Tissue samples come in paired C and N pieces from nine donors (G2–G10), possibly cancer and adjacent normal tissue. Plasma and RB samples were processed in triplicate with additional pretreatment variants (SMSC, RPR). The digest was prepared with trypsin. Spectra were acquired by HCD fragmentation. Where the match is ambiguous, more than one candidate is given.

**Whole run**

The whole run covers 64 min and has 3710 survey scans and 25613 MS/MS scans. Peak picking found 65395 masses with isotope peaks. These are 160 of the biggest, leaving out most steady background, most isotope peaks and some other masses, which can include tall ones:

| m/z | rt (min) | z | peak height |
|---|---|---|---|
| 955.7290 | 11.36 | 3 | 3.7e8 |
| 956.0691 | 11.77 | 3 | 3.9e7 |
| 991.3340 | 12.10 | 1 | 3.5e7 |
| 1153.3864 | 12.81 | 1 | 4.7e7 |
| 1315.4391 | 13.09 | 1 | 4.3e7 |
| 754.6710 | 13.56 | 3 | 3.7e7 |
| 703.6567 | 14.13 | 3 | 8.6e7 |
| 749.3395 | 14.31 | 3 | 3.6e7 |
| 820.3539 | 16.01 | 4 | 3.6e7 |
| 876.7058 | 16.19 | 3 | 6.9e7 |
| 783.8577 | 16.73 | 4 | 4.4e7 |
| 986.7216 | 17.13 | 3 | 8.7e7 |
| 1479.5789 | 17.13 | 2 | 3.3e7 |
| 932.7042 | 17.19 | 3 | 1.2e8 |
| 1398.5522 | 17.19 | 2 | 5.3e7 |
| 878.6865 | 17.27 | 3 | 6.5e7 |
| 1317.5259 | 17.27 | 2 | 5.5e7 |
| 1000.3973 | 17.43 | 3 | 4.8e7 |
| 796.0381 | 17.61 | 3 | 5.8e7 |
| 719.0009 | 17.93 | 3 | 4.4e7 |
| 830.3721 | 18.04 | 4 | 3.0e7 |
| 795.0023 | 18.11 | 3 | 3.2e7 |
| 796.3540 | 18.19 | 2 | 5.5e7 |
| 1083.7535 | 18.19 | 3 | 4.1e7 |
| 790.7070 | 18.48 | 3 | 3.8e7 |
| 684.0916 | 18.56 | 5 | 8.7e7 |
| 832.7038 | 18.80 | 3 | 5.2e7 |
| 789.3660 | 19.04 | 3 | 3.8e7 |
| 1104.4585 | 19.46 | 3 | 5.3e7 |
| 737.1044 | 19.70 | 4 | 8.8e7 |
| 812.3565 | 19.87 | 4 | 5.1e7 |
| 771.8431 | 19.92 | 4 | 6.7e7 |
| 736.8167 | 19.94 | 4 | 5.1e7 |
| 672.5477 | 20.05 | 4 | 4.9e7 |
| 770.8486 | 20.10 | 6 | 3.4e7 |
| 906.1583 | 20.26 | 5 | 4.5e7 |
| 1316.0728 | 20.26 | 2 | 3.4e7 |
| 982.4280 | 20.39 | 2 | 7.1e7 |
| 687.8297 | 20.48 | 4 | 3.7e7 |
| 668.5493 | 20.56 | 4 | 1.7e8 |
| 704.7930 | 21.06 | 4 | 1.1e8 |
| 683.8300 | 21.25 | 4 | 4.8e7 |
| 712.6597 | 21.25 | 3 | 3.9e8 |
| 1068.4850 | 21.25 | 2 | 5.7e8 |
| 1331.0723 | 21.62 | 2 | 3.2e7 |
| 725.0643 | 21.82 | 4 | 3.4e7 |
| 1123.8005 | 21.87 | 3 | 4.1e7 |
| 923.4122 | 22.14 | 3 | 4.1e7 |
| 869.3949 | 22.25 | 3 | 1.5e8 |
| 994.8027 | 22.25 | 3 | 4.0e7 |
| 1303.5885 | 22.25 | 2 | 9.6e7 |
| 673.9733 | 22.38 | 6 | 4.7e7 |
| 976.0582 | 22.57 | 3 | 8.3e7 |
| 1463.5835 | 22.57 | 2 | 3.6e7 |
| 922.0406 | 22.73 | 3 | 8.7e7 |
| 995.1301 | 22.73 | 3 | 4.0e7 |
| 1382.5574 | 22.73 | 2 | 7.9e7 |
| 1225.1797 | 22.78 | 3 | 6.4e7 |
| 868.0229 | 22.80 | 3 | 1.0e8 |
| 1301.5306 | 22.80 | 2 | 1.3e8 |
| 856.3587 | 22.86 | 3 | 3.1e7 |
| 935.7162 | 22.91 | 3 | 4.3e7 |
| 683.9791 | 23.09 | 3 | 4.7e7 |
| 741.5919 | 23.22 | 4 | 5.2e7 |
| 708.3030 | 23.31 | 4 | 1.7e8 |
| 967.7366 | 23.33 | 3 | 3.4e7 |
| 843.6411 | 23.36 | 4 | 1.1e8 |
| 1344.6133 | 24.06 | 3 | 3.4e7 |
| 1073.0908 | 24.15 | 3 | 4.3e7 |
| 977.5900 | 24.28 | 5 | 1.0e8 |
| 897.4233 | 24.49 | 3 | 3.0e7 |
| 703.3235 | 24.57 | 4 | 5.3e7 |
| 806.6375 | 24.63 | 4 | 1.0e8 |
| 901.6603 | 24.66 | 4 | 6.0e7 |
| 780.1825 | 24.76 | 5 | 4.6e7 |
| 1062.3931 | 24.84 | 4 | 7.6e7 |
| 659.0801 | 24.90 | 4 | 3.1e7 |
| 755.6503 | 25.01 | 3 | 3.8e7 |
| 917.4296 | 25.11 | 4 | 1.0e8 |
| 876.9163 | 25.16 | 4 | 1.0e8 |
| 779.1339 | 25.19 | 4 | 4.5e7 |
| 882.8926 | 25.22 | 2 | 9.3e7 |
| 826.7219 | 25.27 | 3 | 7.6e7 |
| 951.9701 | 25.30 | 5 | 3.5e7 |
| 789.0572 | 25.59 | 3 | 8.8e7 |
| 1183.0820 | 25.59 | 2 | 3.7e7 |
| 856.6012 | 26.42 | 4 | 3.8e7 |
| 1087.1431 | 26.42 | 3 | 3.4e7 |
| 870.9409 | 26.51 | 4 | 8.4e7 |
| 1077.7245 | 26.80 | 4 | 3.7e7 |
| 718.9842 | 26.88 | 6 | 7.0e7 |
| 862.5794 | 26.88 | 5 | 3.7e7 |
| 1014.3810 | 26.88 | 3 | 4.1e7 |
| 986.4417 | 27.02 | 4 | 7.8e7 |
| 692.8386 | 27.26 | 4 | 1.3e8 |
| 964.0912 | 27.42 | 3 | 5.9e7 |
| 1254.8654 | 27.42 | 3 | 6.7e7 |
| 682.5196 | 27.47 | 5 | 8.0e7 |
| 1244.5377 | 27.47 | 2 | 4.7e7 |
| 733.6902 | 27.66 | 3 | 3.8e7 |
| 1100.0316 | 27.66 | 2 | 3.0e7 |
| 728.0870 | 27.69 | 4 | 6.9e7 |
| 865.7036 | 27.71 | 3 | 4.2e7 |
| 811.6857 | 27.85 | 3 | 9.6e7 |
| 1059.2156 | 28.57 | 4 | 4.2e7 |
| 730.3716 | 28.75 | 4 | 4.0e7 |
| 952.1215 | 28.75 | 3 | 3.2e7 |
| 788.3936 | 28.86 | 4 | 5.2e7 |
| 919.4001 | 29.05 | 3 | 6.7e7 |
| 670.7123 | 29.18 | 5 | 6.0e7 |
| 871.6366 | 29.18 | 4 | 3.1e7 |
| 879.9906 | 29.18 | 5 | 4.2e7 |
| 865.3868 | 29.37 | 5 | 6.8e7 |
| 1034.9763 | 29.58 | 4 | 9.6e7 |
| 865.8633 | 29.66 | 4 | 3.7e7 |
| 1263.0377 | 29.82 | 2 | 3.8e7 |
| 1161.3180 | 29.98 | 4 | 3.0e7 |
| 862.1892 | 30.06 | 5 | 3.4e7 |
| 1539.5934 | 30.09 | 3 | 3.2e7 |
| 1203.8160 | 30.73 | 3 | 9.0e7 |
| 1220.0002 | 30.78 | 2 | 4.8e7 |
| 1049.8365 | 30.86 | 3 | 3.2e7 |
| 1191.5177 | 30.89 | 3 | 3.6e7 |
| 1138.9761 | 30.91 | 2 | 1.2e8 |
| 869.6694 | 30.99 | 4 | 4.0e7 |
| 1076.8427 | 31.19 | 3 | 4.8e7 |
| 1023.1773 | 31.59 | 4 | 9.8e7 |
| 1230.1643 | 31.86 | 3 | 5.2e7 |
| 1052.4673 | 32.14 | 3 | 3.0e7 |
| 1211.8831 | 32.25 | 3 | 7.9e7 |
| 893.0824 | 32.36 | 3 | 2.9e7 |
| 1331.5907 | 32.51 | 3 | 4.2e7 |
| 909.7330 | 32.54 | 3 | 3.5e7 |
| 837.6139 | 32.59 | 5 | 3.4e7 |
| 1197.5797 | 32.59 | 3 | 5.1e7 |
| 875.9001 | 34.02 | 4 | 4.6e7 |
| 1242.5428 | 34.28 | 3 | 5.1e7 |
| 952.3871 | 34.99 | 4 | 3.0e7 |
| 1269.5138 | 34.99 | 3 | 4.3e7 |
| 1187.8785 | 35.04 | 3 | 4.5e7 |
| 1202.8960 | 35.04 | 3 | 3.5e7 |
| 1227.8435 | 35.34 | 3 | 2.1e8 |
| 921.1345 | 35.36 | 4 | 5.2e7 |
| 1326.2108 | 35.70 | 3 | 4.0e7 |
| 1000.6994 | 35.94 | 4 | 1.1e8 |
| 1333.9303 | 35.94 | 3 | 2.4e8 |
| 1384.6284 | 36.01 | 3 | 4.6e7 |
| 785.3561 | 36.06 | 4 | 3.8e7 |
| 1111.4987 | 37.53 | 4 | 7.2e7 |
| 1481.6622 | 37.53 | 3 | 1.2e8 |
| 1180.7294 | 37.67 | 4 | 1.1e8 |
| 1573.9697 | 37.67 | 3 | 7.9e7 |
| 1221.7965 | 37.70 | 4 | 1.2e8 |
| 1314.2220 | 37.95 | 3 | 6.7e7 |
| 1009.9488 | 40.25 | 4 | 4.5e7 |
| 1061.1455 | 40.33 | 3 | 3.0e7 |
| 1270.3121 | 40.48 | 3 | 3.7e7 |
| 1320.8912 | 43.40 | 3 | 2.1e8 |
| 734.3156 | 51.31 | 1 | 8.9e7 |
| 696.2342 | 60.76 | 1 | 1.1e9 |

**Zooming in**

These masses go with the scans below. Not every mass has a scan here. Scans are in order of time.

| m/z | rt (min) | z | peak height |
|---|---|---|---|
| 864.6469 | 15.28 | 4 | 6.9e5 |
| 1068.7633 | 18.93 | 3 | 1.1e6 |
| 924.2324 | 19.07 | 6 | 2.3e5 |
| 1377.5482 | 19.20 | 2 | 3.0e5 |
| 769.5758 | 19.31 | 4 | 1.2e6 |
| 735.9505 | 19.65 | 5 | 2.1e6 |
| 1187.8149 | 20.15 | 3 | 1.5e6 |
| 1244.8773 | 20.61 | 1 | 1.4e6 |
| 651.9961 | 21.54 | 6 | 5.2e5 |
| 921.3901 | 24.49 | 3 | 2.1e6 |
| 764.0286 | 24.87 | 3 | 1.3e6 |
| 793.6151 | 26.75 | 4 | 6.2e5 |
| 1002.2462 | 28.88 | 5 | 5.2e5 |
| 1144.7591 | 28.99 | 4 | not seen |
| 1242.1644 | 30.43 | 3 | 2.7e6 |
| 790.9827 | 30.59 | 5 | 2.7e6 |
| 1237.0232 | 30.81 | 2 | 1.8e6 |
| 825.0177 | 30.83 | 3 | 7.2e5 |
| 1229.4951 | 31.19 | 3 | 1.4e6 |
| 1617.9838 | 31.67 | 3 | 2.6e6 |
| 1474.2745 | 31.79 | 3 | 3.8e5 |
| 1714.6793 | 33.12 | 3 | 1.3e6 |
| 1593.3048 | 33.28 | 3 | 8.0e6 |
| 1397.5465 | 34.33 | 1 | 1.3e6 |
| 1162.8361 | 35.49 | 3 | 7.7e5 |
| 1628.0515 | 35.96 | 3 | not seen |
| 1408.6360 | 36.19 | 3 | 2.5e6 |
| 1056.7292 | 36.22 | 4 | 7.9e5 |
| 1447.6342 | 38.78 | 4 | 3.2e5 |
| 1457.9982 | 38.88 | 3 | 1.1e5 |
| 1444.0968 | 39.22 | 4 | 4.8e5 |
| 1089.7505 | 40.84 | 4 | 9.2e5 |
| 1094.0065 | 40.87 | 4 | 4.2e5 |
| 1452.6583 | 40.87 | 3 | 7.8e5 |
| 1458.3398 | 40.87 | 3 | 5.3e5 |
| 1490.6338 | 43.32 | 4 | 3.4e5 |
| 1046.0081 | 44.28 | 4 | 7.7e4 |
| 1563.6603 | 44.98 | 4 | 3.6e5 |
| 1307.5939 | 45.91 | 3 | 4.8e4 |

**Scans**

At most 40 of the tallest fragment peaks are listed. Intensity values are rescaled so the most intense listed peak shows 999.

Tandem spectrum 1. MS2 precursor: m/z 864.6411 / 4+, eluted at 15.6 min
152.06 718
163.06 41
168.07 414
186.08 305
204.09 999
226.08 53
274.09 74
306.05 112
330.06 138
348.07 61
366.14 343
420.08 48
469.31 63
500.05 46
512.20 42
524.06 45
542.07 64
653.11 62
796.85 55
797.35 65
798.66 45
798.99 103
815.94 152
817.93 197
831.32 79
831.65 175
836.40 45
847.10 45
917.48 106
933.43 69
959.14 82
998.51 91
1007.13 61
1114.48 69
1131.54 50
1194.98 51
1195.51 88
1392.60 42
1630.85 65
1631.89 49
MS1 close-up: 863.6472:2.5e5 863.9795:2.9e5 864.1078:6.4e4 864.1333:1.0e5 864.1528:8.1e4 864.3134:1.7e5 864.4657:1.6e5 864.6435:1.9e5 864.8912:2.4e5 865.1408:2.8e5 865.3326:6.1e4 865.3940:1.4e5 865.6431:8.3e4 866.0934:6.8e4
ID: no peptide assigned

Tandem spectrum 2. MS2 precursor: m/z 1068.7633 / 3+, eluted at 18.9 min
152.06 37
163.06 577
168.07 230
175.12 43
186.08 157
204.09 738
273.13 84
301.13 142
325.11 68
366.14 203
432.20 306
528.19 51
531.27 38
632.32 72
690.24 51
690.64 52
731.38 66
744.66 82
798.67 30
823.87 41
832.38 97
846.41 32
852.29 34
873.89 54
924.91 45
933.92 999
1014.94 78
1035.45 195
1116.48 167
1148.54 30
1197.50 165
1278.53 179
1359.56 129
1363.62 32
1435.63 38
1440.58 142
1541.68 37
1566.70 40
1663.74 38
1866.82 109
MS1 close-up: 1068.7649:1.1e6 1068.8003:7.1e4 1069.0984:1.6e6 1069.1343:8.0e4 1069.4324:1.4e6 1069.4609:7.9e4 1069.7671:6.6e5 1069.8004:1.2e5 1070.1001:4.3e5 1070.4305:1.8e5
ID: HYTNSSQDVTVPC[Carbamidomethyl]R carrying about 1541 Da of N-glycan of unsettled composition 0.90
Interpreted peaks:
* 168.07 = ox HexNAc-2H2O
* 175.12 = y1
* 186.08 = ox HexNAc-H2O
* 204.09 = ox HexNAc
* 273.13 = a2
* 301.13 = b2
* 366.14 = ox HexHexNAc
* 432.20 = y3
* 528.19 = ox Hex2HexNAc
* 531.27 = y4
* 632.32 = y5
* 690.64 = Y2 3+
* 731.38 = y6
* 744.66 = Y3 3+
* 798.67 = Y4 3+
* 832.38 = Y0 2+
* 846.41 = y7
* 933.92 = Y1 2+
* 1035.45 = Y2 2+
* 1148.54 = y10
* 1197.50 = Y4 2+
* 1278.53 = Y5 2+
* 1363.62 = y12
* 1663.74 = Y0
* 1866.82 = Y1

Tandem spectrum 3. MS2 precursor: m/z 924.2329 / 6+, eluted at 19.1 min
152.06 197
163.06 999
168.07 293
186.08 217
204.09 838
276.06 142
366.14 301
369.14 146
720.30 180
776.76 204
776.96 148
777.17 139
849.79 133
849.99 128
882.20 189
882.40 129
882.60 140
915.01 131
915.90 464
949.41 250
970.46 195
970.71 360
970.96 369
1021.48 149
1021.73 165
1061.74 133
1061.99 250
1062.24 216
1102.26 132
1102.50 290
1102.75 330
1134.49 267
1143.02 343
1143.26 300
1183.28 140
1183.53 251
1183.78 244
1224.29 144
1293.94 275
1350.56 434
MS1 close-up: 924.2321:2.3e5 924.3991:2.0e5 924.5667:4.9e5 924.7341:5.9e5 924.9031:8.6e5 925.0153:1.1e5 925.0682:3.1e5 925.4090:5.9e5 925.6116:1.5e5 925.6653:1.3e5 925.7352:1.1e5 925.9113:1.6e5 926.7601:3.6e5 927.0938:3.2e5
ID: unknown

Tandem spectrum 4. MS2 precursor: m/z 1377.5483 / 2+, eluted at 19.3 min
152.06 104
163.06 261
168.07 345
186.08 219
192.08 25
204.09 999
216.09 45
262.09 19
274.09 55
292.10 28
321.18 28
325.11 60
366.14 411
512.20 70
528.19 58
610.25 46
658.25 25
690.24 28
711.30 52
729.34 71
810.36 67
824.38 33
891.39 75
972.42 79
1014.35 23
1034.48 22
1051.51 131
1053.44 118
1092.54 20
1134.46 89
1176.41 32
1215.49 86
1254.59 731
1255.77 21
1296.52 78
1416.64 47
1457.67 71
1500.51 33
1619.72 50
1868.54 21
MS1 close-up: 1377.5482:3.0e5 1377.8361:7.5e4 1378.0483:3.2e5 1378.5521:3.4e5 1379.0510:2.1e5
ID: LNITC[Carbamidomethyl]ESSK with an N-glycan of about 1703 Da, composition not settled 0.90
Interpreted peaks:
* 168.07 = ox HexNAc-2H2O
* 186.08 = ox HexNAc-H2O
* 204.09 = ox HexNAc
* 262.09 = internal TC[Carbamidomethyl]
* 321.18 = y3
* 366.14 = ox HexHexNAc
* 528.19 = ox Hex2HexNAc
* 610.25 = y5
* 711.30 = y6
* 729.34 = Y2 2+
* 810.36 = Y3 2+
* 824.38 = y7
* 891.39 = Y4 2+
* 972.42 = Y5 2+
* 1051.51 = Y0
* 1254.59 = Y1
* 1457.67 = Y2
* 1619.72 = Y3

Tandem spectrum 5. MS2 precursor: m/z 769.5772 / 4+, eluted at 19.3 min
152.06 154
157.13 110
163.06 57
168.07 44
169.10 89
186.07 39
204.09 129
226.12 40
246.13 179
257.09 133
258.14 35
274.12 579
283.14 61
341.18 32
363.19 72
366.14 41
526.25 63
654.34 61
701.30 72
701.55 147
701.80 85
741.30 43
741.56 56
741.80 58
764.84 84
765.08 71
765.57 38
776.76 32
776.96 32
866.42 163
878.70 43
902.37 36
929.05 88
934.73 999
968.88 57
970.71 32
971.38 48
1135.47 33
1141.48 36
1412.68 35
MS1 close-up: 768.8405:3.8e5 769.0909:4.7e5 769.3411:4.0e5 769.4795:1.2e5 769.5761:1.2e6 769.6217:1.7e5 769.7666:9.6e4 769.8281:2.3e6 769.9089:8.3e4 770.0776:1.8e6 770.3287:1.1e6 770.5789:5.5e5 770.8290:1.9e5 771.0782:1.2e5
ID: LC[Carbamidomethyl]PANSYSNKGETSC[Carbamidomethyl]HQC[Carbamidomethyl]DPDKYSEK 0.90
Interpreted peaks:
* 169.10 = internal PA
* 246.13 = a2
* 258.14 = y2-H2O
* 274.12 = b2
* 283.14 = internal PAN
* 341.18 = internal PDK
* 363.19 = y3
* 526.25 = y4
* 654.34 = y5
* 701.30 = y24 4+
* 701.55 = y24 4+ iso1
* 701.80 = y24 4+ iso2
* 741.30 = y25 4+
* 741.56 = y25 4+ iso1
* 741.80 = y25 4+ iso2
* 866.42 = y7
* 878.70 = y22 3+
* 902.37 = y23 3+
* 934.73 = y24 3+
* 1135.47 = y19 2+
* 1141.48 = y9

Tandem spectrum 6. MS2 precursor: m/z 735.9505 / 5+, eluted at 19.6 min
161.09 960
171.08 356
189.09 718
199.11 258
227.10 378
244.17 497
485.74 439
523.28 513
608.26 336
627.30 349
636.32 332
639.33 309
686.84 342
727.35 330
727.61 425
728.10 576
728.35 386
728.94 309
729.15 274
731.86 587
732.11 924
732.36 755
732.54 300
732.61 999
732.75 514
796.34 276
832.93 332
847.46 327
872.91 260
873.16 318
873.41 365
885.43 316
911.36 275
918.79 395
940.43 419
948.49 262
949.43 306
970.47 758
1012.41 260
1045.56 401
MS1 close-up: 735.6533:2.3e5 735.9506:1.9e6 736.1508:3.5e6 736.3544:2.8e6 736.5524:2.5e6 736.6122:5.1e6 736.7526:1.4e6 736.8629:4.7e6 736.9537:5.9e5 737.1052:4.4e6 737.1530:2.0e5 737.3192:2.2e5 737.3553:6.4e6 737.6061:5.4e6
ID: TSTSLHSHTSSTHHPEVTSTSTTSITPNHTSTGTR 0.60 / something else 0.40
Interpreted peaks:
* 161.09 = a2
* 171.08 = b2-H2O
* 189.09 = b2
* 485.74 = y9 2+
* 636.32 = y12 2+
* 686.84 = y13 2+
* 732.54 = precursor-NH3 5+
* 873.41 = y8
* 970.47 = y9

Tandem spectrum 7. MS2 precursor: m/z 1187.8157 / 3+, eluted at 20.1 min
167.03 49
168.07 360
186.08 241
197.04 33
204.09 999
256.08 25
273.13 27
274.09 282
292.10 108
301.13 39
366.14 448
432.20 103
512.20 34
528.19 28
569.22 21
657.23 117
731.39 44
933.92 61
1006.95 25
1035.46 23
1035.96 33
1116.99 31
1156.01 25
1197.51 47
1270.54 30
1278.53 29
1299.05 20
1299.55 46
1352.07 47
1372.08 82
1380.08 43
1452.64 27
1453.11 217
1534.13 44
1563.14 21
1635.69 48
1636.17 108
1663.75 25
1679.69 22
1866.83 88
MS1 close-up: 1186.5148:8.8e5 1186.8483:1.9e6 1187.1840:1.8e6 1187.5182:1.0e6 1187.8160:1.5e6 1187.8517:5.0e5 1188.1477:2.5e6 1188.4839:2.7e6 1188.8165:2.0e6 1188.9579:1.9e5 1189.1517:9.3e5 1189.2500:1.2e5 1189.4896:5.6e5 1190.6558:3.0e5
ID: HYTN[Glycan:HexNAc4Hex4Fuc1NeuAc1]SSQDVTVPC[Carbamidomethyl]R 0.90
Interpreted peaks:
* 168.07 = ox HexNAc-2H2O
* 186.08 = ox HexNAc-H2O
* 204.09 = ox HexNAc
* 273.13 = a2
* 274.09 = ox NeuAc-H2O
* 292.10 = ox NeuAc
* 301.13 = b2
* 366.14 = ox HexHexNAc
* 432.20 = y3
* 512.20 = ox HexHexNAcFuc
* 528.19 = ox Hex2HexNAc
* 657.23 = ox HexHexNAcNeuAc
* 731.39 = y6
* 933.92 = Y1 2+
* 1006.95 = Y1+Fuc 2+
* 1035.46 = Y2 2+
* 1035.96 = Y2 2+ iso1
* 1197.51 = Y4 2+
* 1278.53 = Y5 2+
* 1663.75 = Y0
* 1866.83 = Y1

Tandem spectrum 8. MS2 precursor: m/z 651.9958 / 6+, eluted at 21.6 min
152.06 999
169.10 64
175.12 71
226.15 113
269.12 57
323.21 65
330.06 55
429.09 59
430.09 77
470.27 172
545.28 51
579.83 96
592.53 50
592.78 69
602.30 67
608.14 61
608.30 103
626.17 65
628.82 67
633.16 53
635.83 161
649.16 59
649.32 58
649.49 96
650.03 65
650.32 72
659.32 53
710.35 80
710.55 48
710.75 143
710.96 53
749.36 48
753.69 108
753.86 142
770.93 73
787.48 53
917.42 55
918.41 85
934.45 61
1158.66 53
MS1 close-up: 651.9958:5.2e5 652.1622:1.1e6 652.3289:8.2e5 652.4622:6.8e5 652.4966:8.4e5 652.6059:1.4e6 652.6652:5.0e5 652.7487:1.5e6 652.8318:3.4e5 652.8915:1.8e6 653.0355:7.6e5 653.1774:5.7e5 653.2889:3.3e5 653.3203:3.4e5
ID: KPAPAPPKPGNPPPGHPGGQSSSGTSQHPPSLS[Phospho]PKPPTR 0.50 / KPAPAPPKPGNPPPGHPGGQSSSGTSQHPPS[Phospho]LSPKPPTR 0.10 / something else 0.40
Localization is not certain.
Interpreted peaks for the first candidate:
* 175.12 = y1
* 226.15 = b2
* 470.27 = y4
* 579.83 = y11-H3PO4 2+
* 628.82 = y11 2+
* 649.16 = precursor-NH3 6+
* 649.32 = precursor-NH3 6+ iso1
* 649.49 = precursor-NH3 6+ iso2
* 770.93 = b16 2+
* 787.48 = b8
* 1158.66 = y11-H3PO4

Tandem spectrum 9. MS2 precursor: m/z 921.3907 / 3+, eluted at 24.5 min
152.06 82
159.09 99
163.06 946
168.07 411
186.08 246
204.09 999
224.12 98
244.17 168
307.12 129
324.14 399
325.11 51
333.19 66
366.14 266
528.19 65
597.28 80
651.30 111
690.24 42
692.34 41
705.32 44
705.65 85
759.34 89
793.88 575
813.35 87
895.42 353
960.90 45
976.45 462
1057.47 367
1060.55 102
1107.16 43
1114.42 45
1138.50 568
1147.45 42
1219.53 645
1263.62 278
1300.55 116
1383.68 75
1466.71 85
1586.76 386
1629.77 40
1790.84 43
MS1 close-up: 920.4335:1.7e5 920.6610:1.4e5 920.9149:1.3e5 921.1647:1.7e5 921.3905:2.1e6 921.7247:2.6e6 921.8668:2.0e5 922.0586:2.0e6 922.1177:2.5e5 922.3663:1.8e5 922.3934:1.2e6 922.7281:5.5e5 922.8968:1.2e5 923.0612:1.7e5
ID: WHPQNSTSIWK plus an N-glycan near 1378 Da; its composition is open 0.90
Interpreted peaks:
* 159.09 = Imm-W
* 168.07 = ox HexNAc-2H2O
* 186.08 = ox HexNAc-H2O
* 204.09 = ox HexNAc
* 324.14 = b2
* 333.19 = y2
* 366.14 = ox HexHexNAc
* 528.19 = ox Hex2HexNAc
* 597.28 = Y2 3+
* 651.30 = Y3 3+
* 692.34 = Y0 2+
* 705.32 = Y4 3+
* 705.65 = Y4 3+ iso1
* 759.34 = Y5 3+
* 793.88 = Y1 2+
* 895.42 = Y2 2+
* 976.45 = Y3 2+
* 1057.47 = Y4 2+
* 1060.55 = y9
* 1138.50 = Y5 2+
* 1383.68 = Y0
* 1586.76 = Y1

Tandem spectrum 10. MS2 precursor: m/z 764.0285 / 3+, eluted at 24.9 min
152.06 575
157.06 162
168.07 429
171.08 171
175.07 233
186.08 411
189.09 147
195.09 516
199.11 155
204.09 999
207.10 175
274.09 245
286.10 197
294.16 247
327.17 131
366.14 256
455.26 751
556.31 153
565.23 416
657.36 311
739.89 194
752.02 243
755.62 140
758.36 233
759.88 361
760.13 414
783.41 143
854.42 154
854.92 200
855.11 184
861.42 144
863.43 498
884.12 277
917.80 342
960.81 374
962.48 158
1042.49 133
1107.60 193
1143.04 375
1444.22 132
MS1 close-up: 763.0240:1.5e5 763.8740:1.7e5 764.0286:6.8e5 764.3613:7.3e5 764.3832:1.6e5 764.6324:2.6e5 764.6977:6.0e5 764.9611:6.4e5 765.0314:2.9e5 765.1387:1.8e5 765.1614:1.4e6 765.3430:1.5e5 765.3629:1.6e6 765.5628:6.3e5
ID: GHVLFRPTVSQQQSC[Carbamidomethyl]PTC[Carbamidomethyl]ST 0.90
Interpreted peaks:
* 189.09 = y2-H2O
* 195.09 = b2
* 207.10 = y2
* 294.16 = b3
* 565.23 = y5
* 739.89 = b13 2+
* 758.36 = precursor-NH3 3+
* 783.41 = b14 2+
* 854.42 = b15-H2O 2+
* 854.92 = b15-NH3 2+
* 863.43 = b15 2+
* 962.48 = b17 2+
* 1042.49 = b18 2+

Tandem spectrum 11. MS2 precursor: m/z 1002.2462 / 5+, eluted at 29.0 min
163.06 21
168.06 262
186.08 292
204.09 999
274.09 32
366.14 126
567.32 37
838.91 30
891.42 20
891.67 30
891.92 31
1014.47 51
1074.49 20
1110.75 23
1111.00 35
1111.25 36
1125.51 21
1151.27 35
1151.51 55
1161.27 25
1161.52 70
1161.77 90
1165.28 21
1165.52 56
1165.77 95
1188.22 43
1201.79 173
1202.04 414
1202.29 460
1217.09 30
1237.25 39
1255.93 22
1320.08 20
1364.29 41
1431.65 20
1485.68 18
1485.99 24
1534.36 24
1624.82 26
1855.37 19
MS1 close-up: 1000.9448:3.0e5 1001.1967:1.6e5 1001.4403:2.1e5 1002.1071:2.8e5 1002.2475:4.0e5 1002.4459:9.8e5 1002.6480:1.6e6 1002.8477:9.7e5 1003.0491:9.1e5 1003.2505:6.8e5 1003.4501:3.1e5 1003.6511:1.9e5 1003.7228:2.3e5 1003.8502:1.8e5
ID: no peptide assigned

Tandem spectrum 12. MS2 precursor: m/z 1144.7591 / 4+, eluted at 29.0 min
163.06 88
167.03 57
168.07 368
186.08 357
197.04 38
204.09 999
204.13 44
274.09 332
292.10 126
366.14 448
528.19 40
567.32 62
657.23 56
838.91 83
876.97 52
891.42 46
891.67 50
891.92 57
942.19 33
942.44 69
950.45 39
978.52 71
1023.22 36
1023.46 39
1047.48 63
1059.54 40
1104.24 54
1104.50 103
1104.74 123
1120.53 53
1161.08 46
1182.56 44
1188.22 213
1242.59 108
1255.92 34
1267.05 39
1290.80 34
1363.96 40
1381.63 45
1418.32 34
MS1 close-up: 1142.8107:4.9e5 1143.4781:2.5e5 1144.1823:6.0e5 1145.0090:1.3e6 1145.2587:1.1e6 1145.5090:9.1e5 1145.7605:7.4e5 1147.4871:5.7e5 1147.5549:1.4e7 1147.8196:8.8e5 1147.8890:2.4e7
ID: no confident match

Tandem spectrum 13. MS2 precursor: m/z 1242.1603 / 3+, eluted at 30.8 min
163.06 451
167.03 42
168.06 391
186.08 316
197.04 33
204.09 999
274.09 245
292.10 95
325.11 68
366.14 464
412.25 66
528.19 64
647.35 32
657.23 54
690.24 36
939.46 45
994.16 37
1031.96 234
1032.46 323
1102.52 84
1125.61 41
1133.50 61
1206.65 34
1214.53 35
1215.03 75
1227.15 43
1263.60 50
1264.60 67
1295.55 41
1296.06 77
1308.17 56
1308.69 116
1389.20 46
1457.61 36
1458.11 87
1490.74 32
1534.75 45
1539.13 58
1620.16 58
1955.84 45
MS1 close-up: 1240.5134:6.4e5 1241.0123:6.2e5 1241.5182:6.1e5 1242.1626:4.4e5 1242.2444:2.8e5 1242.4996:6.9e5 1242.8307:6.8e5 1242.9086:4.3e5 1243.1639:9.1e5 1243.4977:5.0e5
ID: QDNETGIYYETWNVK plus an N-glycan near 1865 Da; its composition is open 0.90
Interpreted peaks:
* 168.06 = ox HexNAc-2H2O
* 186.08 = ox HexNAc-H2O
* 204.09 = ox HexNAc
* 366.14 = ox HexHexNAc
* 528.19 = ox Hex2HexNAc
* 647.35 = y5
* 939.46 = y7
* 1031.96 = Y1 2+
* 1032.46 = Y1 2+ iso1
* 1102.52 = y8
* 1133.50 = Y2 2+
* 1214.53 = Y3 2+
* 1215.03 = Y3 2+ iso1
* 1295.55 = Y4 2+
* 1296.06 = Y4 2+ iso1

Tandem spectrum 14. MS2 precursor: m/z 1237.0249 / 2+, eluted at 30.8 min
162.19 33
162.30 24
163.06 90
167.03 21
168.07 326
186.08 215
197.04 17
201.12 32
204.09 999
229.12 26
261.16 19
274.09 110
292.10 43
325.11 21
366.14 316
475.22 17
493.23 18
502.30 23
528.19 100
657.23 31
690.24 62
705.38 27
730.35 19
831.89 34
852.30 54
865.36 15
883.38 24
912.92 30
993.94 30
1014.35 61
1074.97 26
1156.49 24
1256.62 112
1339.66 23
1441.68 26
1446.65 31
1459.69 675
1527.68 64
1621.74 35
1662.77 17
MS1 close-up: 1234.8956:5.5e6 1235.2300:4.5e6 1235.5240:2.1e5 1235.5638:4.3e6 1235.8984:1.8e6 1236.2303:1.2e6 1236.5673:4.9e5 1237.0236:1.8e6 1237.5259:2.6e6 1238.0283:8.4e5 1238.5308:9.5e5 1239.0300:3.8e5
ID: DIYTFDGALNK, glycosylated (about 1216 Da of glycan, composition uncertain) 0.90
Interpreted peaks:
* 168.07 = ox HexNAc-2H2O
* 186.08 = ox HexNAc-H2O
* 201.12 = a2
* 204.09 = ox HexNAc
* 229.12 = b2
* 261.16 = y2
* 366.14 = ox HexHexNAc
* 475.22 = b4-H2O
* 493.23 = b4
* 502.30 = y5
* 528.19 = ox Hex2HexNAc
* 730.35 = Y1 2+
* 831.89 = Y2 2+
* 865.36 = b8-H2O
* 883.38 = b8
* 912.92 = Y3 2+
* 993.94 = Y4 2+
* 1074.97 = Y5 2+
* 1256.62 = Y0
* 1459.69 = Y1
* 1662.77 = Y2

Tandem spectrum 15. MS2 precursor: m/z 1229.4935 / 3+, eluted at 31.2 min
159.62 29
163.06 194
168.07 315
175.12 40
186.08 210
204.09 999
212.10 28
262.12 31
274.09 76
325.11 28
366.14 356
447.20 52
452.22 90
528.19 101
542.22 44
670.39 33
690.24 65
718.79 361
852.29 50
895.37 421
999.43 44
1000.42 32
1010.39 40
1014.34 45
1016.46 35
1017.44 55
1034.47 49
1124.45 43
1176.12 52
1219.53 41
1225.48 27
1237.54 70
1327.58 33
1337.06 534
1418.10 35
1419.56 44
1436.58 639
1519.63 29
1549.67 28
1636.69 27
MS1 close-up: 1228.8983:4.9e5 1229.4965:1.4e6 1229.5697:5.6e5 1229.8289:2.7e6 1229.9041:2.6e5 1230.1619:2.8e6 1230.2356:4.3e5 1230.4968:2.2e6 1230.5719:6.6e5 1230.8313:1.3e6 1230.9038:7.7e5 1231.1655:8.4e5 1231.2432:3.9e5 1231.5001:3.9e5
ID: NFNASWNSIPNTNDPC[Carbamidomethyl]ADNYR with an N-glycan of about 1216 Da, composition not settled 0.90
Interpreted peaks:
* 168.07 = ox HexNAc-2H2O
* 175.12 = y1
* 186.08 = ox HexNAc-H2O
* 204.09 = ox HexNAc
* 212.10 = internal PN
* 262.12 = b2
* 366.14 = ox HexHexNAc
* 447.20 = b4
* 452.22 = y3
* 528.19 = ox Hex2HexNAc
* 542.22 = internal PNTND
* 718.79 = y12 2+
* 895.37 = y7
* 1010.39 = y8
* 1016.46 = b9-H2O
* 1017.44 = b9-NH3
* 1034.47 = b9
* 1124.45 = y9
* 1225.48 = y10
* 1337.06 = Y1 2+
* 1419.56 = y12-NH3
* 1436.58 = y12
* 1519.63 = Y3 2+
* 1549.67 = y13
* 1636.69 = y14

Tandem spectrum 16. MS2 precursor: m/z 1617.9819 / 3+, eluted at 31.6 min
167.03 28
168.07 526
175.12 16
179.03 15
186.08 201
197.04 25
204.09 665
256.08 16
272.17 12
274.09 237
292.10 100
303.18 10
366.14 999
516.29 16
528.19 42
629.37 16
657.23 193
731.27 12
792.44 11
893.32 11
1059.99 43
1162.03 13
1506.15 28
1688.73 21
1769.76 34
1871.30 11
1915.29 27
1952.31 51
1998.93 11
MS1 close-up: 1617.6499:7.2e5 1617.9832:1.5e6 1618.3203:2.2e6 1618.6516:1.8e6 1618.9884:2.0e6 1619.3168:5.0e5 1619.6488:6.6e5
ID: no confident match

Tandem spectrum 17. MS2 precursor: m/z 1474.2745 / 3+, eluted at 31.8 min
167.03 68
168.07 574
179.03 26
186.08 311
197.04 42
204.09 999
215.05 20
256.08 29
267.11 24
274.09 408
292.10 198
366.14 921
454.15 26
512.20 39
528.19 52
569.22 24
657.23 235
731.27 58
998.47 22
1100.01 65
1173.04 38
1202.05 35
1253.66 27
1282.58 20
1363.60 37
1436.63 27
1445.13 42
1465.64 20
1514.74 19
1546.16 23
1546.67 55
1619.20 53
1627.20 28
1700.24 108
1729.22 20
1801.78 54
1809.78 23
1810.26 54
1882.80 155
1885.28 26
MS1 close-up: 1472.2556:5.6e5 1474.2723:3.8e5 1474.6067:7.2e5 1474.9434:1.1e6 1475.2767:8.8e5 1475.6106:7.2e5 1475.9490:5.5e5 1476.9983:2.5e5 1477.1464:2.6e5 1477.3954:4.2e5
ID: not identified

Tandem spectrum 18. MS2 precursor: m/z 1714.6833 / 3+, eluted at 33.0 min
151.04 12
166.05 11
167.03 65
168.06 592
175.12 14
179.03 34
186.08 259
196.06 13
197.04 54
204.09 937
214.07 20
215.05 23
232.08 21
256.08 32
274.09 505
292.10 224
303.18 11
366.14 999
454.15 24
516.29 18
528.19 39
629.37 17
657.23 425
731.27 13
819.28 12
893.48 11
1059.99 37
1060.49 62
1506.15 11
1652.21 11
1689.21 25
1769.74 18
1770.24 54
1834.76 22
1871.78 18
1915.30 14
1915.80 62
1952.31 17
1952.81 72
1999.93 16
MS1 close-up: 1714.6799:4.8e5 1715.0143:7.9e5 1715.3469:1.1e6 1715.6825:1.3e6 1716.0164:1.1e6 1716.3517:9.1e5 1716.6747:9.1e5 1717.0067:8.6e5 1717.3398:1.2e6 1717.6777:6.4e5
ID: none found

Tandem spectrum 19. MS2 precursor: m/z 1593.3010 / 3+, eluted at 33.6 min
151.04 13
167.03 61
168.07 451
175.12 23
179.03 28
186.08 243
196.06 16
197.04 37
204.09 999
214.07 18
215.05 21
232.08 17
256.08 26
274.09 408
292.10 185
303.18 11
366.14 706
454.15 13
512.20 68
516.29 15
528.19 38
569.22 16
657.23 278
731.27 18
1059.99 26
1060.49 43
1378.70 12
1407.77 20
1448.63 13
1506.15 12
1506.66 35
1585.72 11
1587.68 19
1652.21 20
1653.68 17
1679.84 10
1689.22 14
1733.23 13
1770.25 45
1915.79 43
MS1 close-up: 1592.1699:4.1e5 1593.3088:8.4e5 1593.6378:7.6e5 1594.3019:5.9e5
ID: unassigned

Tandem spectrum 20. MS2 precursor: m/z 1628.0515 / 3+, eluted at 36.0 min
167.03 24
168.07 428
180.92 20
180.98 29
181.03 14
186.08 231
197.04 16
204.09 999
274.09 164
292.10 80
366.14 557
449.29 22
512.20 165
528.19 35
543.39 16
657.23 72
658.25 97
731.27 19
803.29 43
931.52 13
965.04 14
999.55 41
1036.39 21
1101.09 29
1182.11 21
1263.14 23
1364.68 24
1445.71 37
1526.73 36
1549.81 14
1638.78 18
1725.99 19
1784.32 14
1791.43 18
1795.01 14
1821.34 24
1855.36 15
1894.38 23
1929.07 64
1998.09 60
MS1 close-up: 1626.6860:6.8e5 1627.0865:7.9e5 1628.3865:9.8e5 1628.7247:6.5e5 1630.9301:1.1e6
ID: unknown

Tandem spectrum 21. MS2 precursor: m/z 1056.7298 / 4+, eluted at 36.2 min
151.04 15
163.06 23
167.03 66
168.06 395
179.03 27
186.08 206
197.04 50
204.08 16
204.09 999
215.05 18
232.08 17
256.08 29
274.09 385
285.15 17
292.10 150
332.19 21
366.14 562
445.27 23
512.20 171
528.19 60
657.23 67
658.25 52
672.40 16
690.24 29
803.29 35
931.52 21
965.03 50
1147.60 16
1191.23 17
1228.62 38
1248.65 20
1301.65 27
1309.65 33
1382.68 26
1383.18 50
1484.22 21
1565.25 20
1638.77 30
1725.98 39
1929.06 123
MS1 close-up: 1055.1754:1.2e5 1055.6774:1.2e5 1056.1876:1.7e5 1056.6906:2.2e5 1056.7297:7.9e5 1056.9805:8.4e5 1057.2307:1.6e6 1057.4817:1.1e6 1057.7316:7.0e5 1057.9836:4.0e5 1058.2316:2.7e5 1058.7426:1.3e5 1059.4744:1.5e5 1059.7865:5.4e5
ID: GLNIALVNGTTGAVLGQK with an N-glycan of about 2497 Da, composition not settled, taking the precursor as the M+1 isotope peak 0.90
Interpreted peaks:
* 168.06 = ox HexNAc-2H2O
* 186.08 = ox HexNAc-H2O
* 204.09 = ox HexNAc
* 274.09 = ox NeuAc-H2O
* 285.15 = b3
* 292.10 = ox NeuAc
* 332.19 = y3
* 366.14 = ox HexHexNAc
* 445.27 = y4
* 512.20 = ox HexHexNAcFuc
* 528.19 = ox Hex2HexNAc
* 657.23 = ox HexHexNAcNeuAc
* 672.40 = y7
* 931.52 = y10
* 965.03 = Y1 2+
* 1147.60 = Y3 2+
* 1228.62 = Y4 2+
* 1309.65 = Y5 2+
* 1725.98 = Y0
* 1929.06 = Y1

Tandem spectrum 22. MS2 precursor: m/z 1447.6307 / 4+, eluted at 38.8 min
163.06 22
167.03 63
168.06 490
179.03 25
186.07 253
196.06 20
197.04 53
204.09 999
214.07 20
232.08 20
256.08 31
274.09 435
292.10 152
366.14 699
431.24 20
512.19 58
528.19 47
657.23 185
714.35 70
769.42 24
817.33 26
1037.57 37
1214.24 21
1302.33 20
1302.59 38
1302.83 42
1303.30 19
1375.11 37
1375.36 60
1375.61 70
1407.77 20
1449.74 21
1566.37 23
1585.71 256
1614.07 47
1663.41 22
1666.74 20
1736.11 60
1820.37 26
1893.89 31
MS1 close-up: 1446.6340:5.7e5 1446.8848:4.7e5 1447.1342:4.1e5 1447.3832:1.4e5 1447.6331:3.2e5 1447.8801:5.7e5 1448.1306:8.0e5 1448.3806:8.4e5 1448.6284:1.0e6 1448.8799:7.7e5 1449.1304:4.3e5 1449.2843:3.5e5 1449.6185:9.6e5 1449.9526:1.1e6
ID: no confident match

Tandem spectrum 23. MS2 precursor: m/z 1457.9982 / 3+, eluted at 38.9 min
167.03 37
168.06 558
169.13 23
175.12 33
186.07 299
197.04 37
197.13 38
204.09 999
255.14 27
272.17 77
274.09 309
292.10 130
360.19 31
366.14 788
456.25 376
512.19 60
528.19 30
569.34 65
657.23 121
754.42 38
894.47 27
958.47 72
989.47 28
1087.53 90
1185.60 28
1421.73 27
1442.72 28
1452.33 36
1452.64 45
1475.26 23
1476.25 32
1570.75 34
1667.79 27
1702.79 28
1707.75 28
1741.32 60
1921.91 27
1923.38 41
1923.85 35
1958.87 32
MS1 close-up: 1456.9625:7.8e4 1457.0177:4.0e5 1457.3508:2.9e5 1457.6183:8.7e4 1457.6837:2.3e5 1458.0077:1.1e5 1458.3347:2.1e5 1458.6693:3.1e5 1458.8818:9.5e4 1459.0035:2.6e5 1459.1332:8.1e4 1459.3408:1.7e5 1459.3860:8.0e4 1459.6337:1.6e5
ID: TLTQNTQYNDAEDEGGPNSYPVYLMEQQNLGM[Oxidation]GQIPSPR 0.90
Interpreted peaks:
* 175.12 = y1
* 197.13 = b2-H2O
* 255.14 = y2-NH3
* 272.17 = y2
* 360.19 = internal YPV
* 456.25 = y4
* 569.34 = y5
* 754.42 = y7
* 894.47 = y9-CH4SO
* 958.47 = y9
* 989.47 = y17 2+
* 1087.53 = y19 2+
* 1185.60 = y11
* 1570.75 = y14

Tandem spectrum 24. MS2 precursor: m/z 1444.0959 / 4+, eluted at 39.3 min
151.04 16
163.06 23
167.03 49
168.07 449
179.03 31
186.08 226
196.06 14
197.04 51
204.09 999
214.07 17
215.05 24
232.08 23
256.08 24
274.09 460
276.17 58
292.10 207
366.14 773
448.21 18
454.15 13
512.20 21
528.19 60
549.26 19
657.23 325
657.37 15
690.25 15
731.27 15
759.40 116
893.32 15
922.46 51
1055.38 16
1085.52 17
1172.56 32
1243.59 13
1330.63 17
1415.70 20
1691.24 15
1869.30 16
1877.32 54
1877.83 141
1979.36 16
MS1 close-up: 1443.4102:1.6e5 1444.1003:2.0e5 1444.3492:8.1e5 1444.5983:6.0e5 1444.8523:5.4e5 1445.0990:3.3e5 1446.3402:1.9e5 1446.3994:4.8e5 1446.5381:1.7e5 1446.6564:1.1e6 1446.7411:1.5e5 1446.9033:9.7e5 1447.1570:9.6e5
ID: unidentified

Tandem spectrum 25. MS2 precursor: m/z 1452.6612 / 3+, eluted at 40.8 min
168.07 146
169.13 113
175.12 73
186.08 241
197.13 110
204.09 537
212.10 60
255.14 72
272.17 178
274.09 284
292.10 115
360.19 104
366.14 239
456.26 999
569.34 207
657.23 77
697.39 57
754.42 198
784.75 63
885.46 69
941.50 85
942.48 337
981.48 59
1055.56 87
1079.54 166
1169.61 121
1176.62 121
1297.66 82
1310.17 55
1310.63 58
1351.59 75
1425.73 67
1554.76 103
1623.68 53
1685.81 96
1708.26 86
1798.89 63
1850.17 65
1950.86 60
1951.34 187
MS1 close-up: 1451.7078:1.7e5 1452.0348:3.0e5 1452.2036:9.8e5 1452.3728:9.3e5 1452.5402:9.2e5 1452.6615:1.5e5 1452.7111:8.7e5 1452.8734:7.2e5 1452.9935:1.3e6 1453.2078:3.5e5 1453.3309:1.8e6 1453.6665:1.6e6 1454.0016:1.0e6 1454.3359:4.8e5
Against scan 23, this peptide measures about 16.01 Da lighter. Recurring here: scan 23's y1, y2, y4, y5 and y7. Shifted by that mass, divided by the ion's charge: that scan's y11 to 1169.61, y14 to 1554.76, y17 2+ to 981.48, y19 2+ to 1079.54.
ID: TLTQNTQYNDAEDEGGPNSYPVYLMEQQNLGMGQIPSPR 0.90
Interpreted peaks:
* 175.12 = y1
* 197.13 = b2-H2O
* 212.10 = internal PN
* 255.14 = y2-NH3
* 272.17 = y2
* 360.19 = internal YPV
* 456.26 = y4
* 569.34 = y5
* 697.39 = y6
* 754.42 = y7
* 885.46 = y8
* 942.48 = y9
* 981.48 = y17 2+
* 1055.56 = y10
* 1079.54 = y19 2+
* 1169.61 = y11
* 1297.66 = y12
* 1425.73 = y13
* 1554.76 = y14
* 1623.68 = b14
* 1685.81 = y15
* 1798.89 = y16

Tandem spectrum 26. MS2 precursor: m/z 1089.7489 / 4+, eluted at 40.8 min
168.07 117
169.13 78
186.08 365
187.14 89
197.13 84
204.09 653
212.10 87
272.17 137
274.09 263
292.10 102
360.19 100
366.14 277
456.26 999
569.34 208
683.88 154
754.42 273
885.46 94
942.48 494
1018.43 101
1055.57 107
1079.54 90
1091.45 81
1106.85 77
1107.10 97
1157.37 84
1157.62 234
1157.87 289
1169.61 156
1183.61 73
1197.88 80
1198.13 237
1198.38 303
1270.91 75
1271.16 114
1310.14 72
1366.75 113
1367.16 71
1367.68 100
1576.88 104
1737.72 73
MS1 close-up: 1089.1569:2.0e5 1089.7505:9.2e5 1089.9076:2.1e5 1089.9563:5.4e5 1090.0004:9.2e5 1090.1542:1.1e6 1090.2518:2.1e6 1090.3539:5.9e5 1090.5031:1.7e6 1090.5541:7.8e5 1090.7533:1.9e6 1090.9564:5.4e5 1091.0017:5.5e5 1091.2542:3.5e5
Same neutral mass as scan 25, in a different charge state and at about the same time. The peaks in common include that scan's y4, y5, y7, y8, y9, y10, y11 and y19 2+.
ID: TLTQNTQYNDAEDEGGPNSYPVYLMEQQNLGMGQIPSPR 0.90
Interpreted peaks:
* 187.14 = a2
* 197.13 = b2-H2O
* 212.10 = internal PN
* 272.17 = y2
* 360.19 = internal YPV
* 456.26 = y4
* 569.34 = y5
* 754.42 = y7
* 885.46 = y8
* 942.48 = y9
* 1055.57 = y10
* 1079.54 = y19 2+
* 1169.61 = y11
* 1310.14 = y23 2+
* 1367.16 = y25 2+
* 1737.72 = b16

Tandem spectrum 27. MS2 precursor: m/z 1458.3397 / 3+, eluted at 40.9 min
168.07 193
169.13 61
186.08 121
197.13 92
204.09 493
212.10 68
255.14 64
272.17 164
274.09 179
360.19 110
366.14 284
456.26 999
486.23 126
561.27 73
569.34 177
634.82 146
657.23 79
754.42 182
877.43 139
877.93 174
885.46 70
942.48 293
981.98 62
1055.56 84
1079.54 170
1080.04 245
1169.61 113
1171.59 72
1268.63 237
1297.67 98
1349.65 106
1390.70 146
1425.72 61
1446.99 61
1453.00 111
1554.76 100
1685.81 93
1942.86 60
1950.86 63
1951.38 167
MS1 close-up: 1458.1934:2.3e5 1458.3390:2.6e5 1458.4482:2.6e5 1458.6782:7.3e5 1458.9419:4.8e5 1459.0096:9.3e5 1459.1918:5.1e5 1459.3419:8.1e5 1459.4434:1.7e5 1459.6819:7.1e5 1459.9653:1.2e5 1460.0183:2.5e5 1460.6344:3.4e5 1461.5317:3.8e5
ID: TLTQNTQYNDAEDEGGP[Oxidation]NSYPVYLMEQQNLGMGQIPSPR isolated at M+1 0.85 / something else 0.15
Interpreted peaks:
* 197.13 = b2-H2O
* 255.14 = y2-NH3
* 272.17 = y2
* 360.19 = internal YPV
* 456.26 = y4
* 569.34 = y5
* 754.42 = y7
* 885.46 = y8
* 942.48 = y9
* 1055.56 = y10
* 1079.54 = y19 2+
* 1080.04 = y19 2+ iso1
* 1169.61 = y11
* 1297.67 = y12
* 1425.72 = y13
* 1554.76 = y14
* 1685.81 = y15

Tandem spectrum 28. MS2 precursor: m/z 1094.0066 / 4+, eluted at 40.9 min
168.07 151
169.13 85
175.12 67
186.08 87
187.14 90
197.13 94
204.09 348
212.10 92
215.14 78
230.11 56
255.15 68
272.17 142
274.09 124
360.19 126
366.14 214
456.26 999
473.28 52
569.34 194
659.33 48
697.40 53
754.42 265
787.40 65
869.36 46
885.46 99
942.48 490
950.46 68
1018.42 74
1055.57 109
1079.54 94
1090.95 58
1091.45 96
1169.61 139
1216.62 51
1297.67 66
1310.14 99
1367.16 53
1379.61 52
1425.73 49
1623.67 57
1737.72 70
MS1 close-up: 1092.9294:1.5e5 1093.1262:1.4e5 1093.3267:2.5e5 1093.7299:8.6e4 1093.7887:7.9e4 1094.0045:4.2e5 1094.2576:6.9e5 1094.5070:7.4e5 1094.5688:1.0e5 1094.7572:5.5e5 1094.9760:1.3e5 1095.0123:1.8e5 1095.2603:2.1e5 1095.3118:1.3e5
ID: TLTQNTQYNDAEDEGGP[Oxidation]NSYPVYLMEQQNLGMGQIPSPR isolated at M+1 0.50 / TLTQNTQYNDAEDEGGPNSYPVYLM[Oxidation]EQQNLGMGQIPSPR isolated at M+1 0.20 / TLTQNTQYNDAEDEGGPNSYP[Oxidation]VYLMEQQNLGMGQIPSPR isolated at M+1 0.20
Localization is not certain.
Interpreted peaks for the first candidate:
* 175.12 = y1
* 187.14 = a2
* 197.13 = b2-H2O
* 212.10 = internal TQ-H2O
* 215.14 = b2
* 230.11 = internal TQ
* 255.15 = y2-NH3
* 272.17 = y2
* 360.19 = internal YPV
* 456.26 = y4
* 473.28 = internal PVYL
* 569.34 = y5
* 659.33 = b6
* 697.40 = y6
* 754.42 = y7
* 787.40 = b7
* 885.46 = y8
* 942.48 = y9
* 950.46 = b8
* 1055.57 = y10
* 1079.54 = y19 2+
* 1169.61 = y11
* 1297.67 = y12
* 1379.61 = b12
* 1425.73 = y13
* 1623.67 = b14
* 1737.72 = b16

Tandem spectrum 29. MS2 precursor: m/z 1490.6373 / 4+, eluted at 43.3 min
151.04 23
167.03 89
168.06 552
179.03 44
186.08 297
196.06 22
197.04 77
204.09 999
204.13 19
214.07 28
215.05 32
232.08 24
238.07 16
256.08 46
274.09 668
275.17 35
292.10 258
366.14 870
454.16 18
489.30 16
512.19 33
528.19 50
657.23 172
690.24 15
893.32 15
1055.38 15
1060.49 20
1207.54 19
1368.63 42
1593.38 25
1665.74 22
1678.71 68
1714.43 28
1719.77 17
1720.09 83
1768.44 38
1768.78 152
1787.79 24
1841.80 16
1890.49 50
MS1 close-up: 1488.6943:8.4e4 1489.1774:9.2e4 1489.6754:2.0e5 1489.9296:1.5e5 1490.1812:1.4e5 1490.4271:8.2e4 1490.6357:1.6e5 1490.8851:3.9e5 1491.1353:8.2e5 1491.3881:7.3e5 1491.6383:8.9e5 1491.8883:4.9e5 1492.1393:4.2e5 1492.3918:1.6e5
ID: not identified

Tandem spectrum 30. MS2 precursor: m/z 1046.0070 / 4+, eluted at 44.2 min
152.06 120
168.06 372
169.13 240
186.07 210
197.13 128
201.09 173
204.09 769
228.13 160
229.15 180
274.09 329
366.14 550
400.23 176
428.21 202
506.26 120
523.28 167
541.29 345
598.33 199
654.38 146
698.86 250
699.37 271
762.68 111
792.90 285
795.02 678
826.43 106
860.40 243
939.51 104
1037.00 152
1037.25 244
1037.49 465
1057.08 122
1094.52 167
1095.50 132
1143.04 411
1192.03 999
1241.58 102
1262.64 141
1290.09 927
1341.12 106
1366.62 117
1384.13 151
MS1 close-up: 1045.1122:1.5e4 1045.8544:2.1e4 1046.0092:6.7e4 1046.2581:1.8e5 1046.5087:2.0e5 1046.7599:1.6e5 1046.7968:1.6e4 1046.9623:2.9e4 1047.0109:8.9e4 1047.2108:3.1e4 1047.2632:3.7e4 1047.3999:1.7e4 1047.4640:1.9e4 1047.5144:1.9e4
ID: EALNIIGDISTSTVSTPVPPPVDDTWLQSASSHS[Phospho]PTPQR 0.60 / EALNIIGDISTSTVSTPVPPPVDDTWLQSAS[Phospho]SHSPTPQR 0.10 / EALNIIGDISTSTVSTPVPPPVDDTWLQSASS[Phospho]HSPTPQR 0.10 / EALNIIGDISTSTVSTPVPPPVDDTWLQS[Phospho]ASSHSPTPQR 0.05
Localization is not certain.
Interpreted peaks for the first candidate:
* 169.13 = internal PV-CO
* 197.13 = internal PV
* 201.09 = b2
* 228.13 = internal LN
* 400.23 = y3
* 428.21 = b4
* 506.26 = internal PPPVD
* 523.28 = b5-H2O
* 541.29 = b5
* 598.33 = y5
* 654.38 = b6
* 795.02 = y21 3+
* 826.43 = b8
* 860.40 = y23 3+
* 939.51 = b9
* 1094.52 = y20-H3PO4 2+
* 1143.04 = y21-H3PO4 2+
* 1192.03 = y21 2+
* 1290.09 = y23 2+
* 1384.13 = y25 2+

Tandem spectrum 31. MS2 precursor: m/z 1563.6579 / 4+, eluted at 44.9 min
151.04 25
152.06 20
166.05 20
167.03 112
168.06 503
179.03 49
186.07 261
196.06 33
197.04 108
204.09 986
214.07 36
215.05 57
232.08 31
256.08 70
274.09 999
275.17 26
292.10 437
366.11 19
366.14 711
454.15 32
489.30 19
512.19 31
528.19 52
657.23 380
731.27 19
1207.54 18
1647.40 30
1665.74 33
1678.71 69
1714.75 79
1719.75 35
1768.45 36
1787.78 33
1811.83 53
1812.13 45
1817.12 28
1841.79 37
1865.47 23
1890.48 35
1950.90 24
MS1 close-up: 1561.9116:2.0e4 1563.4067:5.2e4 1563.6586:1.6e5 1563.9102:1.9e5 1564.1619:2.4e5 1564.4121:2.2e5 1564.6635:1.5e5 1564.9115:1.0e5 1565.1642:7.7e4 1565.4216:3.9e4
ID: no peptide assigned

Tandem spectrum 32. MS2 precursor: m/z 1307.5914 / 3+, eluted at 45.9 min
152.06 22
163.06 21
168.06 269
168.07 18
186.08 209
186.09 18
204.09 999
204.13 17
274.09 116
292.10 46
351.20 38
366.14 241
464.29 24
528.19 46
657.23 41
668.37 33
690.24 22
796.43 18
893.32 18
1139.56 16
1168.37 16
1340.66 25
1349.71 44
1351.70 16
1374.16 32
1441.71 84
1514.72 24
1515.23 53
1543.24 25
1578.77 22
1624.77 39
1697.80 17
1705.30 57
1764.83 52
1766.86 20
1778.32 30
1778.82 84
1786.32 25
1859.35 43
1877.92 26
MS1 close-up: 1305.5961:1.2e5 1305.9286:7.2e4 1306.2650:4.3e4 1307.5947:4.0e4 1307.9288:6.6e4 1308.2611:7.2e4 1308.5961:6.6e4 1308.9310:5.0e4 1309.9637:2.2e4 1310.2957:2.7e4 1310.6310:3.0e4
ID: GTEVNTTVIGENDPIDEVQGFLFGK carrying about 1241 Da of N-glycan of unsettled composition 0.90
Interpreted peaks:
* 168.06 = ox HexNAc-2H2O
* 186.08 = ox HexNAc-H2O
* 186.09 = internal QG
* 204.09 = ox HexNAc
* 204.13 = y2
* 351.20 = y3
* 366.14 = ox HexHexNAc
* 464.29 = y4
* 528.19 = ox Hex2HexNAc
* 668.37 = y6
* 796.43 = y7
* 1139.56 = y10
* 1349.71 = y12
* 1441.71 = Y1 2+
* 1514.72 = Y1+Fuc 2+
* 1515.23 = Y1+Fuc 2+ iso1
* 1543.24 = Y2 2+
* 1578.77 = y14
* 1705.30 = Y4 2+
* 1764.83 = y16
* 1786.32 = Y5 2+
* 1877.92 = y17

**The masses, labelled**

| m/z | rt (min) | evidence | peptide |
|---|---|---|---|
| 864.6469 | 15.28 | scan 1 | unlabelled |
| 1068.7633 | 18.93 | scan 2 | HYTNSSQDVTVPC[Carbamidomethyl]R plus an N-glycan near 1541 Da; its composition is open |
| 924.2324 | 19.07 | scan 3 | unlabelled |
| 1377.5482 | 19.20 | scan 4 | LNITC[Carbamidomethyl]ESSK plus an N-glycan near 1703 Da; its composition is open |
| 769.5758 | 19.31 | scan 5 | LC[Carbamidomethyl]PANSYSNKGETSC[Carbamidomethyl]HQC[Carbamidomethyl]DPDKYSEK |
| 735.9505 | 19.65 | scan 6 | TSTSLHSHTSSTHHPEVTSTSTTSITPNHTSTGTR (uncertain) |
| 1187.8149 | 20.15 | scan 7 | HYTN[Glycan:HexNAc4Hex4Fuc1NeuAc1]SSQDVTVPC[Carbamidomethyl]R |
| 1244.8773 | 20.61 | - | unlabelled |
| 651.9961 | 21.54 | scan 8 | KPAPAPPKPGNPPPGHPGGQSSSGTSQHPPSLS[Phospho]PKPPTR (only a guess) |
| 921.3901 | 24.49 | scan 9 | WHPQNSTSIWK with an N-glycan of about 1378 Da, composition not settled |
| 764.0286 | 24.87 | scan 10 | GHVLFRPTVSQQQSC[Carbamidomethyl]PTC[Carbamidomethyl]ST |
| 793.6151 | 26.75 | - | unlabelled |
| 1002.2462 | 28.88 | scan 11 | unlabelled |
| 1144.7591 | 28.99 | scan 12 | unlabelled |
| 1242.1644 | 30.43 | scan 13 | QDNETGIYYETWNVK, glycosylated (about 1865 Da of glycan, composition uncertain) |
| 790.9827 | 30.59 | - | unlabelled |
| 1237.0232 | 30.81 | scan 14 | DIYTFDGALNK carrying about 1216 Da of N-glycan of unsettled composition |
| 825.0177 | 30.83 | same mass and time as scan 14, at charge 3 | DIYTFDGALNK, glycosylated (about 1216 Da of glycan, composition uncertain) |
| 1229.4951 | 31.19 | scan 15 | NFNASWNSIPNTNDPC[Carbamidomethyl]ADNYR plus an N-glycan near 1216 Da; its composition is open |
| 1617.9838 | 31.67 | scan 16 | unlabelled |
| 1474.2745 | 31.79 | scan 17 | unlabelled |
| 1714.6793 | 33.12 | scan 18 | unlabelled |
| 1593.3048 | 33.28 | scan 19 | unlabelled |
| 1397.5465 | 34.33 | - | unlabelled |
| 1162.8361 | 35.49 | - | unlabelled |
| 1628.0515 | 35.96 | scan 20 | unlabelled |
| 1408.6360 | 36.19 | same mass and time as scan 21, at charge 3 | GLNIALVNGTTGAVLGQK plus an N-glycan near 2497 Da; its composition is open, taking the precursor as the M+1 isotope peak |
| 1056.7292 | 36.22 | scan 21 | GLNIALVNGTTGAVLGQK carrying about 2497 Da of N-glycan of unsettled composition, taking the precursor as the M+1 isotope peak |
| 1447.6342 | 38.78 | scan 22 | unlabelled |
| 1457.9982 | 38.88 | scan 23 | TLTQNTQYNDAEDEGGPNSYPVYLMEQQNLGM[Oxidation]GQIPSPR |
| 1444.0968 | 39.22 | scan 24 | unlabelled |
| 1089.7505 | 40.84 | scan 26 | TLTQNTQYNDAEDEGGPNSYPVYLMEQQNLGMGQIPSPR |
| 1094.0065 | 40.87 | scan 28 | TLTQNTQYNDAEDEGGP[Oxidation]NSYPVYLMEQQNLGMGQIPSPR isolated at M+1 (site uncertain) |
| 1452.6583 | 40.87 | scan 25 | TLTQNTQYNDAEDEGGPNSYPVYLMEQQNLGMGQIPSPR |
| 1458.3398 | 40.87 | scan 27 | TLTQNTQYNDAEDEGGP[Oxidation]NSYPVYLMEQQNLGMGQIPSPR isolated at M+1 |
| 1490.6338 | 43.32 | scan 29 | unlabelled |
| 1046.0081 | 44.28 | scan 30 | EALNIIGDISTSTVSTPVPPPVDDTWLQSASSHS[Phospho]PTPQR (site uncertain) |
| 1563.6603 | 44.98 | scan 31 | unlabelled |
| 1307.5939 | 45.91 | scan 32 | GTEVNTTVIGENDPIDEVQGFLFGK carrying about 1241 Da of N-glycan of unsettled composition |